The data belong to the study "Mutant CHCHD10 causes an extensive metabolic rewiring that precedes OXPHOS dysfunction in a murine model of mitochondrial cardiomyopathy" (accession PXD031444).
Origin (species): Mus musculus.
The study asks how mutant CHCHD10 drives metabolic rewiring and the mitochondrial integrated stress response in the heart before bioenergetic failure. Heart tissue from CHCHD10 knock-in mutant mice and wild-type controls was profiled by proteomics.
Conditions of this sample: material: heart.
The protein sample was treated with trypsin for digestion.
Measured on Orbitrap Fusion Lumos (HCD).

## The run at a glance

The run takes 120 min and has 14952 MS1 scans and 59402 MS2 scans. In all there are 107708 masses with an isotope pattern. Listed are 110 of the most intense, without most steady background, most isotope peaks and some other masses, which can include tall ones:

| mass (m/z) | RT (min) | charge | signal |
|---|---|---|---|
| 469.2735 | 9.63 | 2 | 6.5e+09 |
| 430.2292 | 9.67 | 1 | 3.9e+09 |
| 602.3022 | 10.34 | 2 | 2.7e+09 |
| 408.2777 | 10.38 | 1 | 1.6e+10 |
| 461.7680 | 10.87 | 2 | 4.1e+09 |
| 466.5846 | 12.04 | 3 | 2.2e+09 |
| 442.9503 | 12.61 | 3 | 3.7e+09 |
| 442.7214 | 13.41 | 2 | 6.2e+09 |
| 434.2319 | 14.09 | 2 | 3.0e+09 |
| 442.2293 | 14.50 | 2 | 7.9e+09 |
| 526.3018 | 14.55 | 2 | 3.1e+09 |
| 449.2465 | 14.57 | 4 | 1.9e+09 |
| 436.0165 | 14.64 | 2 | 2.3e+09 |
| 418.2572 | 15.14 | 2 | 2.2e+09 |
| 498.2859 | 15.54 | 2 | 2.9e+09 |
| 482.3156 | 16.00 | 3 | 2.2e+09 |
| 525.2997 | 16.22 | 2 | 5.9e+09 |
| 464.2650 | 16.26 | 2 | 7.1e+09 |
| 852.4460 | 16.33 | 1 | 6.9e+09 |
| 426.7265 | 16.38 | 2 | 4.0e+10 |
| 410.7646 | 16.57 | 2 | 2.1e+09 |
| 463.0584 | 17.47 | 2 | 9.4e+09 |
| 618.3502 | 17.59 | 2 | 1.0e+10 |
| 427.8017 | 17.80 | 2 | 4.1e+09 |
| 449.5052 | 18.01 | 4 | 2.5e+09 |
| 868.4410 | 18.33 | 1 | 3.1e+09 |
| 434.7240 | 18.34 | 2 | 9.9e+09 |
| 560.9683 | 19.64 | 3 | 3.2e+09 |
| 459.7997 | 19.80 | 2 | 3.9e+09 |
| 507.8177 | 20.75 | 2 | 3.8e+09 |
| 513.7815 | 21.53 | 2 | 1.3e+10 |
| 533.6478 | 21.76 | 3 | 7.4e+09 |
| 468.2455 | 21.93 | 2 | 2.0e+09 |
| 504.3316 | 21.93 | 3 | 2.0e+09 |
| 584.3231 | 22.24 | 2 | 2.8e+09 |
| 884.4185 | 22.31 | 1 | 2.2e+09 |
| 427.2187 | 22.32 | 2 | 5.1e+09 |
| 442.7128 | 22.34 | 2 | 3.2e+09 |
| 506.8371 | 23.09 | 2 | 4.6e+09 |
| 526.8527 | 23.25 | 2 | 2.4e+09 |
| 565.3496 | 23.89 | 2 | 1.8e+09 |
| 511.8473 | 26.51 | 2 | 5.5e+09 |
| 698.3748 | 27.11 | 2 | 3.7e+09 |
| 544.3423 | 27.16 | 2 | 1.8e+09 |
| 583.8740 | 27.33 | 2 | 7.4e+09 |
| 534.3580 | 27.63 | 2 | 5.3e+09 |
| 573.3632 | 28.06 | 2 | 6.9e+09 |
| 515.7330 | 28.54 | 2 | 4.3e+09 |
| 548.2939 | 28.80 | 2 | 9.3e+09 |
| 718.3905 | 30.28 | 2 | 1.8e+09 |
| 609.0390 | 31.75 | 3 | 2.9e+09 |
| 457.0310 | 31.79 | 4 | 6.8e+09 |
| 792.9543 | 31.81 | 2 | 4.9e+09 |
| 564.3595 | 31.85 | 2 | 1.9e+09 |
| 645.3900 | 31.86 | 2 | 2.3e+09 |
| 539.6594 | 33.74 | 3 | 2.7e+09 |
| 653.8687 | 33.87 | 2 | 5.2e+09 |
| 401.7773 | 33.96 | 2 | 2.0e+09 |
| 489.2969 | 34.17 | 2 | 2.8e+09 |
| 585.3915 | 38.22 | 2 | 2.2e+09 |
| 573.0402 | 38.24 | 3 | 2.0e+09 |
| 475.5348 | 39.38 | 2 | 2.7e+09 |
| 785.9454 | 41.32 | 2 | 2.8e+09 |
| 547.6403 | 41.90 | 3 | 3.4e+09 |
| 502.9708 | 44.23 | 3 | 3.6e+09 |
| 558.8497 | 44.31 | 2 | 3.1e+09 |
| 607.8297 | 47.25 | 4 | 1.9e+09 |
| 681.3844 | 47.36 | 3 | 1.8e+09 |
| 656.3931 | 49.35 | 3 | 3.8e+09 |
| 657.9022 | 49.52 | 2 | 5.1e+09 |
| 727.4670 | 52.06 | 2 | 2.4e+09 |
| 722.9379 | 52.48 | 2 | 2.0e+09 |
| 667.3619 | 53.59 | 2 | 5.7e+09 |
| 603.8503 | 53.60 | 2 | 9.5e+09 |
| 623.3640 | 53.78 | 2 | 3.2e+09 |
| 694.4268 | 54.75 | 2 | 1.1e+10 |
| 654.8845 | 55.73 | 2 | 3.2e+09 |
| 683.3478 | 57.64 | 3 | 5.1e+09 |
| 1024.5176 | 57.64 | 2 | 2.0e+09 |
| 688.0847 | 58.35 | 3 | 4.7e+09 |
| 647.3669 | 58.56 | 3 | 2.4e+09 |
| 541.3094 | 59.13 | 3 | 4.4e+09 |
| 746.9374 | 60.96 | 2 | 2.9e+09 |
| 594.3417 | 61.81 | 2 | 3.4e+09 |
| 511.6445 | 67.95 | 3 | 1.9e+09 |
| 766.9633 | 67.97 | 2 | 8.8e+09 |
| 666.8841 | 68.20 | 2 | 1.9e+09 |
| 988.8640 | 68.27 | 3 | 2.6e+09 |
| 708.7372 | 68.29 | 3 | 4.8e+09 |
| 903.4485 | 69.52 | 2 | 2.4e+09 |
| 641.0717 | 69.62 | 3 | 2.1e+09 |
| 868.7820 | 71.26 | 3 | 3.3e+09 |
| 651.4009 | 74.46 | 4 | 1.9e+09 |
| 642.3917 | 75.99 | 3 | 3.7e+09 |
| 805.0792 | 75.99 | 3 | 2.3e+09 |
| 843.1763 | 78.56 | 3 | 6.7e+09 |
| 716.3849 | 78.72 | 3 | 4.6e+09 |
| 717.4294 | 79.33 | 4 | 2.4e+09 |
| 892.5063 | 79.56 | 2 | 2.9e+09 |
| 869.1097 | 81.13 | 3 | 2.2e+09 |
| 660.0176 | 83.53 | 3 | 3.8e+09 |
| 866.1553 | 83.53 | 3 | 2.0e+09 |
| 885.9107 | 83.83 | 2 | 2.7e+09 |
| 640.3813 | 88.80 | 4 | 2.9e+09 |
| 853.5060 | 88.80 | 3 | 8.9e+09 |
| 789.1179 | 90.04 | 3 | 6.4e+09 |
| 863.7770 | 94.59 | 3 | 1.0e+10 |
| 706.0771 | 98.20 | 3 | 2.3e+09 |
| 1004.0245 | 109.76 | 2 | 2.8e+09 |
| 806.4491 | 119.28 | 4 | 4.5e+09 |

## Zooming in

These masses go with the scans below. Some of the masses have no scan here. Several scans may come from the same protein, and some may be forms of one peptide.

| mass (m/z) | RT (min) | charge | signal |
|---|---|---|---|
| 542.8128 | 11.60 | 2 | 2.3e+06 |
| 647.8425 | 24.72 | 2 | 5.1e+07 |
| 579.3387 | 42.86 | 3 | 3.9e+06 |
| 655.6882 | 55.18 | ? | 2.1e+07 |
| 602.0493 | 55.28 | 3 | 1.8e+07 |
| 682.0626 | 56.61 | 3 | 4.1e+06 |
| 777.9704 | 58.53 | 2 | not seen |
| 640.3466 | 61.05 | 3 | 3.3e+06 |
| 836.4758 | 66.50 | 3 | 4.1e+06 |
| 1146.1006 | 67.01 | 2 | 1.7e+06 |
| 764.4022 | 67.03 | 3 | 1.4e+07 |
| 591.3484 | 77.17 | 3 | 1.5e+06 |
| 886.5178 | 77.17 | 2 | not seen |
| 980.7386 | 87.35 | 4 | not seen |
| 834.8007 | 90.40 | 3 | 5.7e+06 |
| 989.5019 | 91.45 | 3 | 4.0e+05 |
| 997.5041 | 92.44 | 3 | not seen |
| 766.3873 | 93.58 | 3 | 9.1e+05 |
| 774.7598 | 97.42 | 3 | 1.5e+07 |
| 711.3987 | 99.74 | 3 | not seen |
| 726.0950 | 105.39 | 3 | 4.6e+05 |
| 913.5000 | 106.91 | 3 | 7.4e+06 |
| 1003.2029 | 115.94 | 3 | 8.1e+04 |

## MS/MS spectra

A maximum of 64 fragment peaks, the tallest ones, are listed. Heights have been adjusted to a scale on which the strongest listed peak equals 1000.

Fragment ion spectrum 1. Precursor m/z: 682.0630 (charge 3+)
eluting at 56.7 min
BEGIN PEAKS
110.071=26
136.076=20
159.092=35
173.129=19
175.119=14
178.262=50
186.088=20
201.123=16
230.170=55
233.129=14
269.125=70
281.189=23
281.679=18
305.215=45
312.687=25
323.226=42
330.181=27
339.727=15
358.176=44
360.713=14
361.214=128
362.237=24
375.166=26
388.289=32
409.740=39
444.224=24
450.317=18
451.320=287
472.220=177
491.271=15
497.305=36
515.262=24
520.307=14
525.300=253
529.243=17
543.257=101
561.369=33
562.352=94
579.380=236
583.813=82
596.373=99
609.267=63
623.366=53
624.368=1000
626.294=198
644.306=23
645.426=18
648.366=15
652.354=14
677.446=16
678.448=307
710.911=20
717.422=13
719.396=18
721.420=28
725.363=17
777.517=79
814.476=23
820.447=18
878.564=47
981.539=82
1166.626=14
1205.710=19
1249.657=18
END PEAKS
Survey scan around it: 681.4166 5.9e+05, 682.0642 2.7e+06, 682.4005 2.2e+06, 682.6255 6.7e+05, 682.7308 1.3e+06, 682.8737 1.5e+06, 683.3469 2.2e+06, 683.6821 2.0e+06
Putative peptide: [TMTpro]-GYVPPYNATVVQK[TMTpro]
Match confidence: confident
Other contenders: nothing close
Source protein: Glutamyl-tRNA(Gln) amidotransferase subunit A, mitochondrial (Qrsl1, Q9CZN8)
Matched peaks: 624.368: b3, 678.448: y3, 451.320: y1, 525.300: b2, 579.380: y2, 472.220: int PPYN, 543.257: int PPYNA, 596.373: a3, 562.352: y2-NH3, 981.539: b6, 777.517: y4, 878.564: y5, 305.215: tag ion, 358.176: int PPY, 497.305: a2, 561.369: y2-H2O, 721.420: b4, 375.166: int PYN, 362.237: b1, 644.306: int PPYNAT, 136.076: immonium Y, 186.088: int NA, 710.911: y10^2+, 173.129: int TV-CO, 281.679: y2-NH3^2+, 1249.657: b9-H2O, 201.123: int TV, 339.727: y3^2+, 1166.626: b8

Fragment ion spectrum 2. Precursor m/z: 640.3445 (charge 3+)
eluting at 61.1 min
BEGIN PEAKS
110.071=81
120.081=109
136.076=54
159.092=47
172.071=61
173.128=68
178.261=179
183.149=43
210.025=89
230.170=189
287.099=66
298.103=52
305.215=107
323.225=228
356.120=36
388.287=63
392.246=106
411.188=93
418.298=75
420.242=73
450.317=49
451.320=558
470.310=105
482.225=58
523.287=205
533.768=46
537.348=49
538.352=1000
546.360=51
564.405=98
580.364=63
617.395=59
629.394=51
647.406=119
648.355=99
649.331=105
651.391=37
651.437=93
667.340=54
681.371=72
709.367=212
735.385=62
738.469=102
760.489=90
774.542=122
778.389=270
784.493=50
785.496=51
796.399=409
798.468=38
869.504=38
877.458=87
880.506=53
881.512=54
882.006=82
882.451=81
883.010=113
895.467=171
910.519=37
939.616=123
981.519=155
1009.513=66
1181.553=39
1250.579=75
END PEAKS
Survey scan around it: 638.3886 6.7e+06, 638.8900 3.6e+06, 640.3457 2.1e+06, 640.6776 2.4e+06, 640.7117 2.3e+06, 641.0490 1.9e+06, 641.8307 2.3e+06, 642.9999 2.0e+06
Putative peptide: [TMTpro]-SMWSVNGDSISK[TMTpro]
Match confidence: confident
Other contenders: nothing close
Source protein: Synaptojanin-1 (Synj1, Q8CHC4)
Matched peaks: 538.352: y2, 451.320: y1, 796.399: b4, 778.389: b4-H2O, 709.367: b3, 523.287: b2, 895.467: b5, 981.519: a6, 305.215: tag ion, 392.246: b1, 738.469: y4, 651.437: y3, 877.458: b5-H2O, 1250.579: b9-H2O, 681.371: a3, 1009.513: b6, 287.099: int NGD, 172.071: int NG, 159.092: immonium W, 1181.553: b8, 910.519: y6

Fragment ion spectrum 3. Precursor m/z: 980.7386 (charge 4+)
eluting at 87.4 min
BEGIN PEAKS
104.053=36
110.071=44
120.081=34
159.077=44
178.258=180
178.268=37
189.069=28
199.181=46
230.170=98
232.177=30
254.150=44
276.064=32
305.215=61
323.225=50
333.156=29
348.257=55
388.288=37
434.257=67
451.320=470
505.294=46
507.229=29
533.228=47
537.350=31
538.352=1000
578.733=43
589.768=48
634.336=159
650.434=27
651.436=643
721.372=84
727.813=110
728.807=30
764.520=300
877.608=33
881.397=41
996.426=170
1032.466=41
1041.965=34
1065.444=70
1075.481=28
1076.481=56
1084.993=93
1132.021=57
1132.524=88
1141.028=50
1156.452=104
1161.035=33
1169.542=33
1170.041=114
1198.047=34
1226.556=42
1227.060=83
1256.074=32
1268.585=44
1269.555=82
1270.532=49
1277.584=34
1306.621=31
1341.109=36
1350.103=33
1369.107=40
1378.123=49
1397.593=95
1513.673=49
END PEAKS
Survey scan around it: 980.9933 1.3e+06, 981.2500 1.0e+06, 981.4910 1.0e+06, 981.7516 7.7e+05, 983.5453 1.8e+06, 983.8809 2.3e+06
Putative peptide: [TMTpro]-EAESC[Carbamidomethyl]DC[Carbamidomethyl]LQGFQLTHSLGGGTGSGMGTLLISK[TMTpro]
Match confidence: probable
Other contenders: nothing close
Source protein: Tubulin beta-4B chain (Tubb4b, P68372) (or a close relative)
Matched peaks: 538.352: y2, 651.436: y3, 451.320: y1, 764.520: y4, 996.426: b6, 634.336: b3, 1156.452: b7, 1397.593: b9, 1132.524: b17-NH3^2+, 721.372: b4, 1227.060: b20^2+ M+1, 434.257: b1, 305.215: tag ion, 1132.021: b17-H2O^2+, 1141.028: b17^2+, 1513.673: b27-NH3^2+, 505.294: b2, 1268.585: b21-NH3^2+, 110.071: immonium H, 159.077: int GT, 1226.556: b20^2+, 881.397: b5, 1032.466: b15-NH3^2+, 1369.107: b24-NH3^2+, 104.053: immonium M, 1198.047: b19^2+, 120.081: immonium F, 1169.542: b18^2+, 1161.035: b18-NH3^2+, 877.608: y5, 276.064: int C[Carbamidomethyl]D, 333.156: int QGF, 1075.481: b16-H2O^2+, 189.069: int GM

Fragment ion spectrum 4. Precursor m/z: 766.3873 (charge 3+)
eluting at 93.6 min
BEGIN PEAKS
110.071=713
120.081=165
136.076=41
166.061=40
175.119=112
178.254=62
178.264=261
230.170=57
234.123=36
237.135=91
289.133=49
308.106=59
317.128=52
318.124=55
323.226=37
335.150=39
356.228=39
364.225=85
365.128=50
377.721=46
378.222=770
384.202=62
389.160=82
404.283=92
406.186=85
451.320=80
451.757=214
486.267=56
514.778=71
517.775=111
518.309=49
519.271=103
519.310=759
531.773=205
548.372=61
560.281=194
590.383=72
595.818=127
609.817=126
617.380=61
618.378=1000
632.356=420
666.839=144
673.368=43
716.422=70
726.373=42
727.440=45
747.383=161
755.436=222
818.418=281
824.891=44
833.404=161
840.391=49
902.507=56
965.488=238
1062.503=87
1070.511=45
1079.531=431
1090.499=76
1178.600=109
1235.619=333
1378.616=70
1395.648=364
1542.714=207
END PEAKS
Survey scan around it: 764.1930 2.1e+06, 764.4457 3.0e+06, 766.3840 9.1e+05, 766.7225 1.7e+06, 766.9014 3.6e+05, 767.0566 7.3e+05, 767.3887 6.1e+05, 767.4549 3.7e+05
Putative peptide: [TMTpro]-VDVHFC[Carbamidomethyl]GVNFADILAC[Carbamidomethyl]R
Match confidence: confident
Other contenders: nothing close
Source protein: Quinone oxidoreductase-like protein 2 (Cryzl2, Q3UNZ8)
Matched peaks: 618.378: b3, 378.222: b4^2+, 519.310: b2, 110.071: immonium H, 1079.531: y9, 632.356: y5, 1395.648: y12, 1235.619: y11, 818.418: y7, 965.488: y8, 755.436: b4, 451.757: b5^2+, 1542.714: y13, 531.773: b6^2+, 560.281: b7^2+, 120.081: immonium F, 747.383: y6, 833.404: b12^2+, 666.839: b9^2+, 609.817: b8^2+, 175.119: y1, 1178.600: y10, 519.271: y4, 404.283: b1, 237.135: int VH, 1062.503: y9-NH3, 406.186: y3, 389.160: y3-NH3, 590.383: a3, 1378.616: y12-NH3, 384.202: int VHF, 308.106: int FC[Carbamidomethyl], 902.507: b5, 318.124: y2-NH3, 317.128: int C[Carbamidomethyl]GV, 365.128: int FC[Carbamidomethyl]G, 840.391: y14^2+, 727.440: a4, 824.891: b12-NH3^2+, 335.150: y2

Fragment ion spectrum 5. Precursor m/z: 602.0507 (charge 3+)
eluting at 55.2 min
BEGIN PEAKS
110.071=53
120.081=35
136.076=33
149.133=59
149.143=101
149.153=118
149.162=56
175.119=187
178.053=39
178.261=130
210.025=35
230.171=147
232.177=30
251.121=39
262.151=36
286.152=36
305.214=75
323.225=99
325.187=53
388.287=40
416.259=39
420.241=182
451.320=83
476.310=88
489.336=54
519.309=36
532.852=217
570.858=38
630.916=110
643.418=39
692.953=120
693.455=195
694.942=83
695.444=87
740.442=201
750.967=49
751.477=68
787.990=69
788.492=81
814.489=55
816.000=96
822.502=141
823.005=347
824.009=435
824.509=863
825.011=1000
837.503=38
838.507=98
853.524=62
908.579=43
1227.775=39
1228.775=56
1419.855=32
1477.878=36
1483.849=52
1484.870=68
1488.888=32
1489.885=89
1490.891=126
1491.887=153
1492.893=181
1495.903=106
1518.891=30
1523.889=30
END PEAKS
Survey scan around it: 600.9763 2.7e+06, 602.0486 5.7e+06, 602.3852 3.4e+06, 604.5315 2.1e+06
Putative peptide: [TMTpro]-DVK[TMTpro]LPVQLQR
Match confidence: confident
Other contenders: nothing close
Source protein: Stomatin (Stom, P54116)
Matched peaks: 532.852: b4^2+, 740.442: y6, 693.455: y9^2+ M+1, 175.119: y1, 420.241: b1, 692.953: y9^2+, 630.916: b6^2+, 476.310: b3^2+, 695.444: b7^2+ M+1, 694.942: b7^2+, 305.214: tag ion, 751.477: b8^2+, 853.524: y7, 643.418: y8^2+, 416.259: y3, 286.152: y2-NH3, 519.309: b2

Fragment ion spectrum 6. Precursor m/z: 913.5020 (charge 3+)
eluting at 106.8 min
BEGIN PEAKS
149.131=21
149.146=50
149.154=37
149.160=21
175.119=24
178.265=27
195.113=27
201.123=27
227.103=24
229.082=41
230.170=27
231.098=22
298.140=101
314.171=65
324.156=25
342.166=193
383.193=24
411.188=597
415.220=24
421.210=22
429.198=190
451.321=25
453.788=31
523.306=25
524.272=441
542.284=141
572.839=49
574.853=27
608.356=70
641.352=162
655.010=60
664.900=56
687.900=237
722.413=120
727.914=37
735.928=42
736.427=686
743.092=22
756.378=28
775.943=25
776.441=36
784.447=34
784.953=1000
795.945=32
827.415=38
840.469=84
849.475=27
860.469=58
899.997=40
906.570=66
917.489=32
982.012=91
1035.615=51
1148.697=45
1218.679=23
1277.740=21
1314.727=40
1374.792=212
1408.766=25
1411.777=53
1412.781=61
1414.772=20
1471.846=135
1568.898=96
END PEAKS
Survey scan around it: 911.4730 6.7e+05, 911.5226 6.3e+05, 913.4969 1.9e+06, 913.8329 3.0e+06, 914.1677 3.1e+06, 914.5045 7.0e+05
Putative peptide: [Acetyl]-ADLSLVDALTEPPPEIEGEIK[TMTpro]R
Match confidence: confident
Other contenders: nothing close
Source protein: Microtubule-associated protein 4 (Map4, P27546)
Matched peaks: 784.953: y11^2+, 736.427: y10^2+, 411.188: b4-H2O, 524.272: b5-H2O, 687.900: y9^2+, 1374.792: y9, 342.166: b3, 429.198: b4, 641.352: b6, 542.284: b5, 1471.846: y10, 1568.898: y11, 840.469: y12-H2O^2+, 906.570: y5, 314.171: a3, 1035.615: y6, 1148.697: y7, 229.082: b2, 899.997: y13^2+, 827.415: b8, 727.914: y10-NH3^2+, 776.441: y11-NH3^2+, 453.788: y5^2+, 756.378: b7, 195.113: int PP, 201.123: int LS, 849.475: y12^2+, 574.853: y7^2+, 775.943: y11-H2O^2+, 324.156: b3-H2O, 175.119: y1, 415.220: int SLVD, 227.103: int EP, 231.098: int TE, 421.210: int EPPP, 1277.740: y8

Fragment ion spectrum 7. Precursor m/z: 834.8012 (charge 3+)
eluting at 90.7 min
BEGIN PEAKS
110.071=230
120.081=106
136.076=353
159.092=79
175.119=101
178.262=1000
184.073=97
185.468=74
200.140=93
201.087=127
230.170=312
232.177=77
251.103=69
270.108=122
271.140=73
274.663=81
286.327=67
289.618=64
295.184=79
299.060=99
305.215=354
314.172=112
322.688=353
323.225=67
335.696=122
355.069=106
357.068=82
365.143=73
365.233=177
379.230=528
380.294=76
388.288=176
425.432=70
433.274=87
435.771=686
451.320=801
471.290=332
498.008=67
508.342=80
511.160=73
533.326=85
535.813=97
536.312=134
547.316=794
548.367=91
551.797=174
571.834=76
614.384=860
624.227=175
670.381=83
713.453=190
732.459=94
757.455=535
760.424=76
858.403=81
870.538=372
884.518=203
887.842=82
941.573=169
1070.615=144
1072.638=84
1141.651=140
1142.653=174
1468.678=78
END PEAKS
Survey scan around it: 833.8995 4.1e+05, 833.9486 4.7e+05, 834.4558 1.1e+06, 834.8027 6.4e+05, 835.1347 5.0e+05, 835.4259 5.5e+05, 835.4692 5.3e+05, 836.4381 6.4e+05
Putative peptide: [TMTpro]-QNPLLAEAYSNLGNVYK[TMTpro]
Match confidence: confident
Other contenders: nothing close
Source protein: UDP-N-acetylglucosamine--peptide N-acetylglucosaminyltransferase 110 kDa subunit (Ogt, Q8CGY8)
Matched peaks: 614.384: y2, 451.320: y1, 547.316: b2, 757.455: b4, 870.538: b5, 305.215: tag ion, 136.076: immonium Y, 884.518: y5, 713.453: y3, 1142.653: b8 M+1, 941.573: b6, 1070.615: b7, 1141.651: b8, 314.172: int LAE, 433.274: b1, 271.140: int GNV, 365.143: int YSN

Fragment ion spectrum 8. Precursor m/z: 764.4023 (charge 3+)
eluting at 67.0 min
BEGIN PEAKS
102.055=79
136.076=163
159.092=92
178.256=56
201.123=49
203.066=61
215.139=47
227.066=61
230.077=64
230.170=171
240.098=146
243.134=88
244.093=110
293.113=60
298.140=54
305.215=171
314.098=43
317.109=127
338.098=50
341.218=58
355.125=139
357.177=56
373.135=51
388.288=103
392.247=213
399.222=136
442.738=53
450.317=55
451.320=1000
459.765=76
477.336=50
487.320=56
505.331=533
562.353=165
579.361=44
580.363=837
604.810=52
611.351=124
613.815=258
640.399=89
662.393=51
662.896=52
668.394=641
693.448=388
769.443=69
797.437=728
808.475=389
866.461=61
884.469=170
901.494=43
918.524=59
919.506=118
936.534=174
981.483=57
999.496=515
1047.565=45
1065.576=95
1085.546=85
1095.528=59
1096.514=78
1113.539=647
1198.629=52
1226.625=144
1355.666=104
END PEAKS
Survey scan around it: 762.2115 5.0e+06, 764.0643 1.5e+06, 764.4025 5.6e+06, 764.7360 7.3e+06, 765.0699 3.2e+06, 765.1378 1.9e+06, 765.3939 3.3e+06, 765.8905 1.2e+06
Putative peptide: [TMTpro]-SLYESDNLEQDLEK[TMTpro]
Match confidence: confident
Other contenders: nothing close
Source protein: Angiotensin-converting enzyme (Ace, P09470)
Matched peaks: 451.320: y1, 580.363: y2, 797.437: b4, 1113.539: b7, 668.394: b3, 505.331: b2, 999.496: b6, 808.475: y4, 693.448: y3, 392.247: b1, 936.534: y5, 305.215: tag ion, 884.469: b5, 562.353: y2-H2O, 136.076: immonium Y, 1226.625: b8, 355.125: int EQD-H2O, 317.109: int SDN, 919.506: y5-NH3, 244.093: int QD, 1355.666: b9, 1065.576: y6, 640.399: a3, 243.134: int LE, 1085.546: a7, 102.055: immonium E, 1096.514: b7-NH3, 459.765: y5-H2O^2+, 769.443: a4, 230.077: int DN, 866.461: b5-H2O, 203.066: int SD, 293.113: int YE, 918.524: y5-H2O, 1095.528: b7-H2O, 981.483: b6-H2O, 487.320: b2-H2O, 357.177: int NLE, 1198.629: a8, 373.135: int EQD, 477.336: a2, 215.139: int LE-CO, 1047.565: y6-H2O

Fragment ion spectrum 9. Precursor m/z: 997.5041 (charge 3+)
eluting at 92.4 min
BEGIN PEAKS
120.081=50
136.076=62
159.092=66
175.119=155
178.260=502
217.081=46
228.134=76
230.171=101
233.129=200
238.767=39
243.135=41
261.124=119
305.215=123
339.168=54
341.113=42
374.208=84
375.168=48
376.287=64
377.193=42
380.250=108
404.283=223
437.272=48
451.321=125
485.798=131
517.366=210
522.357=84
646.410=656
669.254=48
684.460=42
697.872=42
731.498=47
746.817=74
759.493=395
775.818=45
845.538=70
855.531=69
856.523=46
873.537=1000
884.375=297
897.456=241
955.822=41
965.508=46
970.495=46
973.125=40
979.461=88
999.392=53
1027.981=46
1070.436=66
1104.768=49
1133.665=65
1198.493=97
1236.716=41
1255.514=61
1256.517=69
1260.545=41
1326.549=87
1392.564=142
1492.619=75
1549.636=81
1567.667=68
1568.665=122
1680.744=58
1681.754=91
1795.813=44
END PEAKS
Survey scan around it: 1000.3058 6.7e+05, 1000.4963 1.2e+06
Putative peptide: [TMTpro]-VIEINPYLLGTM[Oxidation]AGGAADC[Carbamidomethyl]SFWER
Match confidence: probable
Other contenders: nothing close
Source protein: Proteasome subunit beta type-5 (Psmb5, O55234)
Matched peaks: 873.537: b5, 646.410: b3, 759.493: b4, 884.375: y6, 404.283: b1, 517.366: b2, 233.129: int PY-CO, 175.119: y1, 305.215: tag ion, 1568.665: y15-CH4SO M+1, 261.124: int PY, 1198.493: y10, 1681.754: y16-CH4SO M+1, 1326.549: y12, 374.208: int PYL, 228.134: int IN, 845.538: a5, 1256.517: y11 M+1, 855.531: b5-H2O, 1567.667: y15-CH4SO, 159.092: immonium W, 1070.436: y8, 1133.665: b7, 376.287: a1, 136.076: immonium Y, 1255.514: y11, 1680.744: y16-CH4SO, 999.392: y7, 120.081: immonium F, 375.168: int NPY, 731.498: a4, 243.135: int IE

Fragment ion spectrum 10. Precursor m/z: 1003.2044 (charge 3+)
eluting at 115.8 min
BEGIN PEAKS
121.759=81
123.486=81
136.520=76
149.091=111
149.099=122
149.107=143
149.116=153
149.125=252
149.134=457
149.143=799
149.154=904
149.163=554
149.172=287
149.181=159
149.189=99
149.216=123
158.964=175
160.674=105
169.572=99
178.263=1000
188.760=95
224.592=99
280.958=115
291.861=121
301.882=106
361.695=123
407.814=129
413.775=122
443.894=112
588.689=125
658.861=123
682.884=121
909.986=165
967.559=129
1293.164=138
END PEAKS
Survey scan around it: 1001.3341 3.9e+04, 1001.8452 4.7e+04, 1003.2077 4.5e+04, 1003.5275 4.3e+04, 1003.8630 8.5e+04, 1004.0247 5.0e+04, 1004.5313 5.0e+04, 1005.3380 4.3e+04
Putative peptide: unassigned

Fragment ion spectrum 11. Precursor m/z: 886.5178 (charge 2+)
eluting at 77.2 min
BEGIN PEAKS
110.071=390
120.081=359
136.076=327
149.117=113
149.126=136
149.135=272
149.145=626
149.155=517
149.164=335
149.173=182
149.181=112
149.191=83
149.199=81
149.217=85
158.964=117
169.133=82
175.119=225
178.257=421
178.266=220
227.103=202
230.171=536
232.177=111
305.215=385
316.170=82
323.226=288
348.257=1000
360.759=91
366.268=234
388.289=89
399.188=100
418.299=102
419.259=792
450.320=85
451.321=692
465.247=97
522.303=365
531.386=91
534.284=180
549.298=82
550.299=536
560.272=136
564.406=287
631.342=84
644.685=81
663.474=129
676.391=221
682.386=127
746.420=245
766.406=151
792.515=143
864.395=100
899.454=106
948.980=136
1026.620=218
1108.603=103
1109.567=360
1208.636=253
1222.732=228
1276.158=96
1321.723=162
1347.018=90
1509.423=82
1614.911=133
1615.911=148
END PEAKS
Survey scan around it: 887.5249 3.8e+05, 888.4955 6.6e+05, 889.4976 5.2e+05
Putative peptide: [TMTpro]-NMPVSFEVIK[TMTpro]
Match confidence: confident
Other contenders: nothing close
Source protein: Double-stranded RNA-binding protein Staufen homolog 2 (Stau2, Q8CJ67)
Matched peaks: 419.259: b1, 451.321: y1, 550.299: b2, 305.215: tag ion, 522.303: a2, 1109.567: b7, 120.081: immonium F, 564.406: y2, 1208.636: b8, 746.420: b4, 1222.732: y8, 1026.620: y6, 1321.723: b9, 792.515: y4, 560.272: int PVSFE, 663.474: y3

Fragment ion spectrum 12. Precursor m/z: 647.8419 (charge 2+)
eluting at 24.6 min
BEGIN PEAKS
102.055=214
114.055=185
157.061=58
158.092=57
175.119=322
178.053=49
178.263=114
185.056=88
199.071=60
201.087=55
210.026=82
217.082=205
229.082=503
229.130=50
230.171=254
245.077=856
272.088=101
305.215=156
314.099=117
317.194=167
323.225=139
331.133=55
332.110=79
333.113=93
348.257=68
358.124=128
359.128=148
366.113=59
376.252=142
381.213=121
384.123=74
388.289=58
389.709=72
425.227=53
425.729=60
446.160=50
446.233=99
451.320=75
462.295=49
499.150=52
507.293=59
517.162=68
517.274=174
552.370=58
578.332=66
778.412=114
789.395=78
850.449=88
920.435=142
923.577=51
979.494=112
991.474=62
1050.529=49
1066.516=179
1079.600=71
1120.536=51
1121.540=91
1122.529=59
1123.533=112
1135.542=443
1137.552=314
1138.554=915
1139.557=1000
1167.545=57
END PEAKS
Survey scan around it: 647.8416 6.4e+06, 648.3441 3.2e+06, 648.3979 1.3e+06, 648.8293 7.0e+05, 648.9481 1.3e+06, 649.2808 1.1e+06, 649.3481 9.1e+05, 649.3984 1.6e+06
Putative peptide: [TMTpro]-AMAAEAEAAR
Match confidence: probable
Other contenders: nothing close
Source protein: Stomatin (Stom, P54116)
Matched peaks: 175.119: y1, 102.055: immonium E, 517.274: y5, 317.194: y3, 305.215: tag ion, 376.252: b1, 778.412: b5, 446.233: y4, 348.257: a1, 578.332: b3, 507.293: b2, 158.092: y1-NH3, 229.130: y2-NH3

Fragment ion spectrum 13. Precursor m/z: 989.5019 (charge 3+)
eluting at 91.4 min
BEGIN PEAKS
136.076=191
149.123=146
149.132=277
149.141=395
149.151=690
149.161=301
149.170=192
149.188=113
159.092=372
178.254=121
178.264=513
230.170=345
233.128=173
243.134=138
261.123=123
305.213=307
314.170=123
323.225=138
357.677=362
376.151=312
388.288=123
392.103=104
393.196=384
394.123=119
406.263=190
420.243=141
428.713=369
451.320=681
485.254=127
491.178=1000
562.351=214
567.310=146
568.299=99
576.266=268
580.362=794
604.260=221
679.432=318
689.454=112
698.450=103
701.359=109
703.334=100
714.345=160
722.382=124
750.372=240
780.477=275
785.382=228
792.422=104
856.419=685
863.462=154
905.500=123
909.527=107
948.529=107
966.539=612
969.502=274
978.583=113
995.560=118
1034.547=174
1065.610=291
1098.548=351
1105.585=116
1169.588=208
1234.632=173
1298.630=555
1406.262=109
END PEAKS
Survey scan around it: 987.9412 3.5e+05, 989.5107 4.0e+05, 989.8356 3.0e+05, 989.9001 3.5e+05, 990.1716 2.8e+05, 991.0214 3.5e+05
Putative peptide: [TMTpro]-DFM[Oxidation]AALEAEPYDDIVGETVEK[TMTpro]
Match confidence: confident
Other contenders: nothing close
Source protein: Microtubule-associated protein 4 (Map4, P27546)
Matched peaks: 491.178: int PYDD, 580.362: y2, 856.419: b5, 451.320: y1, 966.539: y6, 1298.630: b9, 1098.548: b7, 679.432: y3, 376.151: int PYD, 305.213: tag ion, 1065.610: y7, 780.477: y4, 969.502: b6, 785.382: b4, 604.260: int PYDDI, 562.351: y2-H2O, 1169.588: b8, 136.076: immonium Y, 1034.547: b7-CH4SO, 1234.632: b9-CH4SO, 714.345: b3, 567.310: b2, 420.243: b1, 314.170: int ALE, 905.500: b6-CH4SO, 394.123: int YDD, 1105.585: b8-CH4SO, 909.527: y5, 948.529: y6-H2O, 792.422: b5-CH4SO, 703.334: int PYDDIV

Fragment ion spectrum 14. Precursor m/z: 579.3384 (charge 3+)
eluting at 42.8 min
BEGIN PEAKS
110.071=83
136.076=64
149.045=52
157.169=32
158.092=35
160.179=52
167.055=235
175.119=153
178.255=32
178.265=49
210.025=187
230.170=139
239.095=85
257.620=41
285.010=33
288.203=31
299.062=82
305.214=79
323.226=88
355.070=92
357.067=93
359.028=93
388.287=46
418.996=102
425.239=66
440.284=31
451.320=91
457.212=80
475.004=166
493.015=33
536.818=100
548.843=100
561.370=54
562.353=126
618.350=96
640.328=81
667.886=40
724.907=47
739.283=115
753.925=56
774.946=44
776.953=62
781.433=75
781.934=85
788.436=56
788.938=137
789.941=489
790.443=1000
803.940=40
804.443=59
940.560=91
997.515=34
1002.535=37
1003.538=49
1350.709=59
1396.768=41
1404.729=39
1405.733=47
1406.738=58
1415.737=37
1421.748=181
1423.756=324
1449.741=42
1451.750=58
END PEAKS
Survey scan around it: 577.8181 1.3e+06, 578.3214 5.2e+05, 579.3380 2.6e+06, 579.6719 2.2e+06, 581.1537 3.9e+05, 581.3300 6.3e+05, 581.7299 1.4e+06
Putative peptide: [TMTpro]-YGDK[TMTpro]YVNLR
Match confidence: probable
Other contenders: nothing close
Source protein: Angiotensin-converting enzyme (Ace, P09470)
Matched peaks: 175.119: y1, 536.818: b4^2+, 548.843: y6^2+, 618.350: b5^2+, 640.328: b3, 305.214: tag ion, 136.076: immonium Y, 724.907: b7^2+, 667.886: b6^2+, 158.092: y1-NH3, 288.203: y2, 440.284: a1

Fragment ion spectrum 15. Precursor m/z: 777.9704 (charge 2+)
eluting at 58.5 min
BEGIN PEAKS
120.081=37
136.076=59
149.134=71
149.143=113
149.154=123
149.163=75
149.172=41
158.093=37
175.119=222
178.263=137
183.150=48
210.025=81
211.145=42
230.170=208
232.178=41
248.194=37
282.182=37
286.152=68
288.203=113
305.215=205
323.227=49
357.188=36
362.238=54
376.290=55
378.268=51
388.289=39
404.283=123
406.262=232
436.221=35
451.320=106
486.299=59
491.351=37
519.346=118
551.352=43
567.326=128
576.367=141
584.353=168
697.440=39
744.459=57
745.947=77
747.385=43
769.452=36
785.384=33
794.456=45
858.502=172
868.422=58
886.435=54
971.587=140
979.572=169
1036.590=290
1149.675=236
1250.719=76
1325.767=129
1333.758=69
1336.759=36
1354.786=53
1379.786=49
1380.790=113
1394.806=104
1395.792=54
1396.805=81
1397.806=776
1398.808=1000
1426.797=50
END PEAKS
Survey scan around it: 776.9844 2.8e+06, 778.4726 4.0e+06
Putative peptide: [TMTpro]-TLGPANLPLAQR
Match confidence: confident
Other contenders: nothing close
Source protein: Angiotensin-converting enzyme (Ace, P09470)
Matched peaks: 1036.590: y10, 1149.675: y11, 406.262: b1, 175.119: y1, 305.215: tag ion, 858.502: b6, 979.572: y9, 584.353: y5, 576.367: b3, 971.587: b7, 567.326: y5-NH3, 519.346: b2, 286.152: y2-NH3, 744.459: b5, 378.268: a1, 794.456: y7-NH3, 697.440: y6, 282.182: int PLA, 491.351: a2, 158.093: y1-NH3, 357.188: y3-NH3, 769.452: p-NH3^2+

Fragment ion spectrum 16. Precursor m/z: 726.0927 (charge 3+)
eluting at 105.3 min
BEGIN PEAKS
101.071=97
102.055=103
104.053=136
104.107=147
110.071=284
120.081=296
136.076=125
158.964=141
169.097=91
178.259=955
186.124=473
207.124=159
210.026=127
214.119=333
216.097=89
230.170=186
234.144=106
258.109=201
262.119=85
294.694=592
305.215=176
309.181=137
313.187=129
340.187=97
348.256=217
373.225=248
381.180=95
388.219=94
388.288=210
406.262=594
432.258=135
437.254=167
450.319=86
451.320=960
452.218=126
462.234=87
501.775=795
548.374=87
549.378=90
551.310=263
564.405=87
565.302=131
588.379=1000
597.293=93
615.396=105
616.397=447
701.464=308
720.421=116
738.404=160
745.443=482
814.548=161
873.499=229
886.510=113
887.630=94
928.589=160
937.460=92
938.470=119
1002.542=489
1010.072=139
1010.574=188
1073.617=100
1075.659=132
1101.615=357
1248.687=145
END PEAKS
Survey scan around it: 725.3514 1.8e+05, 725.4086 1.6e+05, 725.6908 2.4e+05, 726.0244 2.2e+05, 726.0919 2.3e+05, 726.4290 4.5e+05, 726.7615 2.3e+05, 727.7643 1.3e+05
Putative peptide: [TMTpro]-TPLEQEVFNLLHK[TMTpro]
Match confidence: confident
Other contenders: nothing close
Source protein: U3 small nucleolar RNA-associated protein 14 homolog A (Utp14a, Q640M1) (or a close relative)
Matched peaks: 588.379: y2, 451.320: y1, 406.262: b1, 294.694: y2^2+, 1002.542: b6, 745.443: b4, 616.397: b3, 1101.615: b7, 701.464: y3, 120.081: immonium F, 110.071: immonium H, 873.499: b5, 258.109: int EQ, 305.215: tag ion, 814.548: y4, 928.589: y5, 1248.687: b8, 1075.659: y6, 720.421: p-NH3^3+, 102.055: immonium E, 1073.617: a7, 101.071: immonium Q, 340.187: int PLE, 262.119: int FN

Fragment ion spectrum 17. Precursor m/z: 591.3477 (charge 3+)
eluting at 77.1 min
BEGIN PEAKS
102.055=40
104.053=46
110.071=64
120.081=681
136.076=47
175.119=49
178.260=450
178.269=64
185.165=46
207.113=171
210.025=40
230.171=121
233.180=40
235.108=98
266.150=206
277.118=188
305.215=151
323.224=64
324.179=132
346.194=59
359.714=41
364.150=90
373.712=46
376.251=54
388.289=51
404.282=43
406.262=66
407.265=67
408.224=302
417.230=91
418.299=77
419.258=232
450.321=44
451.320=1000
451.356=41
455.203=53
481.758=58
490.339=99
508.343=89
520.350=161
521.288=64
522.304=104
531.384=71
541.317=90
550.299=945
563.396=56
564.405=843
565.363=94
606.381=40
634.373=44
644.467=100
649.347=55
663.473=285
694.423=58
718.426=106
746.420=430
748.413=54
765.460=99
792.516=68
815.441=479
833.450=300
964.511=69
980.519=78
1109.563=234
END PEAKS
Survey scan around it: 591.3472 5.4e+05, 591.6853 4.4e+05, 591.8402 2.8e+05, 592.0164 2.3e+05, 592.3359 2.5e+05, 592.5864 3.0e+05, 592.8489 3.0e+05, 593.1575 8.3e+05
The same neutral mass as scan 11, in a different charge state and at about the same time. Recurring here: that scan's b1, b2, b4, b7, y1, y2, y3 and y4.
Putative peptide: [TMTpro]-NMPVSFEVIK[TMTpro]
Match confidence: confident
Other contenders: nothing close
Source protein: Double-stranded RNA-binding protein Staufen homolog 2 (Stau2, Q8CJ67)
Matched peaks: 451.320: y1, 550.299: b2, 564.405: y2, 120.081: immonium F, 815.441: b5-H2O, 746.420: b4, 833.450: b5, 663.473: y3, 1109.563: b7, 419.258: b1, 277.118: int FE, 207.113: int SF-CO, 305.215: tag ion, 718.426: a4, 522.304: a2, 235.108: int SF, 364.150: int SFE, 980.519: b6, 792.516: y4, 104.053: immonium M, 102.055: immonium E

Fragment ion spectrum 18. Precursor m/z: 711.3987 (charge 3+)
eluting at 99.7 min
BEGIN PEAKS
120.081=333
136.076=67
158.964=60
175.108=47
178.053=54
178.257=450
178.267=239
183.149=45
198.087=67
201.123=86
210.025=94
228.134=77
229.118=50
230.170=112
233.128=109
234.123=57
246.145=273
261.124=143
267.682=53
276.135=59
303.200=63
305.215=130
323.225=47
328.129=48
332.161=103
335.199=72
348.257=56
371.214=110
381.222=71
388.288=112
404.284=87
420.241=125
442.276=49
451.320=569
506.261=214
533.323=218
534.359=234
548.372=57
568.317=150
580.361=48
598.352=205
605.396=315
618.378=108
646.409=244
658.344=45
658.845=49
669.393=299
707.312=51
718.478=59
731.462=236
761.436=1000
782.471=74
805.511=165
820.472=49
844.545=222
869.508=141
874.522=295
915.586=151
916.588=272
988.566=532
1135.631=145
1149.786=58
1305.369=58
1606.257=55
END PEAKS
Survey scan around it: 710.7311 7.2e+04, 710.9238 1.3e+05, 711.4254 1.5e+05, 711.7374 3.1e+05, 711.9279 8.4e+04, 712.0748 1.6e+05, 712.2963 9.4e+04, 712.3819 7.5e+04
Putative peptide: [TMTpro]-DLLDLNFQSLAM[Oxidation]K[TMTpro]
Match confidence: probable
Other contenders: nothing close
Source protein: RelA-associated inhibitor (Ppp1r13l, Q5I1X5)
Matched peaks: 761.436: b4, 451.320: y1, 988.566: b6, 120.081: immonium F, 605.396: y3-CH4SO, 669.393: y3, 874.522: b5, 646.409: b3, 534.359: y2-CH4SO, 533.323: b2, 598.352: y2, 805.511: y5-CH4SO, 1135.631: b7, 869.508: y5, 305.215: tag ion, 420.241: b1, 332.161: int LAM[Oxidation], 201.123: int SL, 228.134: int LN, 782.471: y4, 335.199: y3^2+, 303.200: y3-CH4SO^2+, 718.478: y4-CH4SO, 276.135: int FQ, 229.118: int LD

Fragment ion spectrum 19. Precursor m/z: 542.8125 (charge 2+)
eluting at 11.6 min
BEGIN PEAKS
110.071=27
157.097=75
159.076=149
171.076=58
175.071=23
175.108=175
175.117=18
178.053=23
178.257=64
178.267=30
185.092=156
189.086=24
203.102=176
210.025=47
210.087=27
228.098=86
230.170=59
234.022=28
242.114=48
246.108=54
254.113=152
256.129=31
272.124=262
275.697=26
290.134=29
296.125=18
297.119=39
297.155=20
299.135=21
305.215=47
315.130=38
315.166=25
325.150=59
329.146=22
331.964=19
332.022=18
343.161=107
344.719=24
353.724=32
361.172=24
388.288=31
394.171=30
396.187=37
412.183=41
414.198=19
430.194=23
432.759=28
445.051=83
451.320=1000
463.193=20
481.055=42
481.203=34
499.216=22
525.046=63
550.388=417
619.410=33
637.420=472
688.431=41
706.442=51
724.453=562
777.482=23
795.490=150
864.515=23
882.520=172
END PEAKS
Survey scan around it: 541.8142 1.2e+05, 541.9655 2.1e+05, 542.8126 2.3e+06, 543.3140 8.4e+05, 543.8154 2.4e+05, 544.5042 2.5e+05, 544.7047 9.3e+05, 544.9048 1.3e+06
Putative peptide: TTSASSVK[TMTpro]
Match confidence: confident
Other contenders: nothing close
Source protein: Microtubule-associated protein 4 (Map4, P27546)
Matched peaks: 451.320: y1, 724.453: y4, 637.420: y3, 550.388: y2, 272.124: b3-H2O, 203.102: b2, 175.108: a2, 882.520: y6, 185.092: b2-H2O, 795.490: y5, 159.076: int SA, 343.161: b4-H2O, 228.098: int SAS-H2O, 171.076: int TS-H2O, 246.108: int SAS, 706.442: y4-H2O, 305.215: tag ion, 619.410: y3-H2O, 353.724: y4-H2O^2+, 290.134: b3, 432.759: y6-H2O^2+, 361.172: b4, 189.086: int TS, 175.071: int SS, 777.482: y5-H2O, 864.515: y6-H2O, 430.194: b5-H2O

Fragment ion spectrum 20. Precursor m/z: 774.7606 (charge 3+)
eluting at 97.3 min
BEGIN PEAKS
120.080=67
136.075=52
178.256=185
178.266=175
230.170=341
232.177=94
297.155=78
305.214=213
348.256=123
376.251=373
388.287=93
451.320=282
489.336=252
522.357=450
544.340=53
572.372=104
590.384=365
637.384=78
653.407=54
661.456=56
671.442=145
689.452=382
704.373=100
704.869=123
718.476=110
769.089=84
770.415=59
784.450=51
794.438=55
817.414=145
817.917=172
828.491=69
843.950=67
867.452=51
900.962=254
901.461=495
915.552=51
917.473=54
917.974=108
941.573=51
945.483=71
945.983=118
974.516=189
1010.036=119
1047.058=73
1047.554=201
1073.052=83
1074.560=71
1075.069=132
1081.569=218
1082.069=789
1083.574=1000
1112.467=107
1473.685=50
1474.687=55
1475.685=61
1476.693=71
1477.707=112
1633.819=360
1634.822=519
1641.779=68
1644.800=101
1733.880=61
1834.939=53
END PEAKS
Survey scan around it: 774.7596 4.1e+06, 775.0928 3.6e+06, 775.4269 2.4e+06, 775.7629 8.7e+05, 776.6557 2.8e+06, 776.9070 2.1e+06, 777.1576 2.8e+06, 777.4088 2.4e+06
Putative peptide: no reliable match

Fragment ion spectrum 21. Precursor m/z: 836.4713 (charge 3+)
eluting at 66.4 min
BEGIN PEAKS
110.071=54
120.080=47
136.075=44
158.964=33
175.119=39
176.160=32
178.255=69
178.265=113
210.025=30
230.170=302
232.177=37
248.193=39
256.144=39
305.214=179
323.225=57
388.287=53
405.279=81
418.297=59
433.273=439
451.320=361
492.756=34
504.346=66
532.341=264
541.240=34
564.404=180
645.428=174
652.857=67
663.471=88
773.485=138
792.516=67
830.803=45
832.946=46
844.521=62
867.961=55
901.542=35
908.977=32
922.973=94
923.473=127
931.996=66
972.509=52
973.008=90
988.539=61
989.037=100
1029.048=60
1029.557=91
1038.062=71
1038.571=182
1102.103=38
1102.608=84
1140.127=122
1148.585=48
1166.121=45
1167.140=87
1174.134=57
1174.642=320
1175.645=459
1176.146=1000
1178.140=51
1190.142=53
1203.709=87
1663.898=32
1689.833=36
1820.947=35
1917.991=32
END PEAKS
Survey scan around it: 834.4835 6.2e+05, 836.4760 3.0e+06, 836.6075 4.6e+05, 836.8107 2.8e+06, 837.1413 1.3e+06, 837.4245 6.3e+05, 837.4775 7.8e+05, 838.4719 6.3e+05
Putative peptide: [TMTpro]-QVLQAGC[Carbamidomethyl]SRPWQEVLK[TMTpro]
Match confidence: confident
Other contenders: nothing close
Source protein: Angiotensin-converting enzyme (Ace, P09470)
Matched peaks: 433.273: b1, 451.320: y1, 532.341: b2, 564.404: y2, 305.214: tag ion, 645.428: b3, 773.485: b4, 923.473: b13^2+ M+1, 989.037: y14^2+ M+1, 922.973: b13^2+, 1029.557: y15-NH3^2+, 973.008: b14^2+ M+1, 663.471: y3, 1203.709: y7, 405.279: a1, 652.857: b9^2+, 792.516: y4, 931.996: y13^2+, 504.346: a2, 844.521: b5, 988.539: y14^2+, 1029.048: b15^2+, 867.961: y12^2+, 972.509: b14^2+, 830.803: p-NH3^3+, 901.542: b6, 541.240: int PWQE, 1663.898: y11

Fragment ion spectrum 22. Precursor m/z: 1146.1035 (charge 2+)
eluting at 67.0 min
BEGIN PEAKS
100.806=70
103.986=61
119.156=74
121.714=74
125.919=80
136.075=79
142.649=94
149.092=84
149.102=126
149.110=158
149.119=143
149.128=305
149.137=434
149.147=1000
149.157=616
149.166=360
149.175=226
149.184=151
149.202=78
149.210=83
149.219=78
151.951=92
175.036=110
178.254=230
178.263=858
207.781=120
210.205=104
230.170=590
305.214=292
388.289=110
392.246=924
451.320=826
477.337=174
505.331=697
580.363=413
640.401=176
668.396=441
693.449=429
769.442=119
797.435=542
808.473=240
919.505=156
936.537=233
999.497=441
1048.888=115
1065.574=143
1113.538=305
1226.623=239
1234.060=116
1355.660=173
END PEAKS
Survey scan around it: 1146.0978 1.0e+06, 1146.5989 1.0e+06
The same neutral mass as scan 8, in a different charge state and at about the same time. Shared peaks include that scan's b8, b9, y1, y2, y3, y4, y5 and y6.
Putative peptide: [TMTpro]-SLYESDNLEQDLEK[TMTpro]
Match confidence: confident
Other contenders: nothing close
Source protein: Angiotensin-converting enzyme (Ace, P09470)
Matched peaks: 392.246: b1, 451.320: y1, 505.331: b2, 797.435: b4, 999.497: b6, 668.396: b3, 693.449: y3, 580.363: y2, 1113.538: b7, 305.214: tag ion, 808.473: y4, 1226.623: b8, 936.537: y5, 640.401: a3, 477.337: a2, 1355.660: b9, 919.505: y5-NH3, 1065.574: y6, 769.442: a4, 136.075: immonium Y

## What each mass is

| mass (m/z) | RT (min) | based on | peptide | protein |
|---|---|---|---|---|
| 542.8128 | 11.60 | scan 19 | TTSASSVK[TMTpro] | Map4 |
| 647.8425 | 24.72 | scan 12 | [TMTpro]-AMAAEAEAAR | Stom |
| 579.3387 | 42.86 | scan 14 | [TMTpro]-YGDK[TMTpro]YVNLR | Ace |
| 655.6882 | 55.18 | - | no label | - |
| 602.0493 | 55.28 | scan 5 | [TMTpro]-DVK[TMTpro]LPVQLQR | Stom |
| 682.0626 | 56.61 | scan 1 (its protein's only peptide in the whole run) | [TMTpro]-GYVPPYNATVVQK[TMTpro] | Qrsl1 (rests on one peptide) |
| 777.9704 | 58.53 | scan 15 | [TMTpro]-TLGPANLPLAQR | Ace |
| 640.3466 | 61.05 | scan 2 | [TMTpro]-SMWSVNGDSISK[TMTpro] | Synj1 |
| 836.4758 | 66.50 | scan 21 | [TMTpro]-QVLQAGC[Carbamidomethyl]SRPWQEVLK[TMTpro] | Ace |
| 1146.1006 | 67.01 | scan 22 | [TMTpro]-SLYESDNLEQDLEK[TMTpro] | Ace |
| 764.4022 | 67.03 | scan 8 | [TMTpro]-SLYESDNLEQDLEK[TMTpro] | Ace |
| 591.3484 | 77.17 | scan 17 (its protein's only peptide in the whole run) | [TMTpro]-NMPVSFEVIK[TMTpro] | Stau2 (rests on one peptide) |
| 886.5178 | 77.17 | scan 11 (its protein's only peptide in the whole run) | [TMTpro]-NMPVSFEVIK[TMTpro] | Stau2 (rests on one peptide) |
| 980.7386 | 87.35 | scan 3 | [TMTpro]-EAESC[Carbamidomethyl]DC[Carbamidomethyl]LQGFQLTHSLGGGTGSGMGTLLISK[TMTpro] | Tubb4b (or a close relative) |
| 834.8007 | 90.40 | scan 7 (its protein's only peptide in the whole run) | [TMTpro]-QNPLLAEAYSNLGNVYK[TMTpro] | Ogt (rests on one peptide) |
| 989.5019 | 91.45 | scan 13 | [TMTpro]-DFM[Oxidation]AALEAEPYDDIVGETVEK[TMTpro] | Map4 |
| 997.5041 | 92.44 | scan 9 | [TMTpro]-VIEINPYLLGTM[Oxidation]AGGAADC[Carbamidomethyl]SFWER | Psmb5 |
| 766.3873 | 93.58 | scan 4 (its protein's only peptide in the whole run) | [TMTpro]-VDVHFC[Carbamidomethyl]GVNFADILAC[Carbamidomethyl]R | Cryzl2 (rests on one peptide) |
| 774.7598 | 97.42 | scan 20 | no label | - |
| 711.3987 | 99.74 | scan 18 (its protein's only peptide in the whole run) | [TMTpro]-DLLDLNFQSLAM[Oxidation]K[TMTpro] | Ppp1r13l (rests on one peptide) |
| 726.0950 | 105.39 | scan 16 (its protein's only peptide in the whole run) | [TMTpro]-TPLEQEVFNLLHK[TMTpro] | Utp14a (or a close relative) (rests on one peptide) |
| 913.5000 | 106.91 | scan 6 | [Acetyl]-ADLSLVDALTEPPPEIEGEIK[TMTpro]R | Map4 |
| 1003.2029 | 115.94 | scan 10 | no label | - |

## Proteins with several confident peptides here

- Scans 5 and 12: 2 peptides of Stomatin (Stom, P54116). These scans cover residues 196-215 of its 284 residues.
- Scans 6, 13 and 19: 3 peptides of Microtubule-associated protein 4 (Map4, P27546). These scans cover residues 2-44 and 836-843 of its 1125 residues.
- Scans 8, 14, 15, 21 and 22: 4 peptides of Angiotensin-converting enzyme (Ace, P09470). These scans cover residues 131-142, 271-279, 576-591 and 832-845 of its 1312 residues.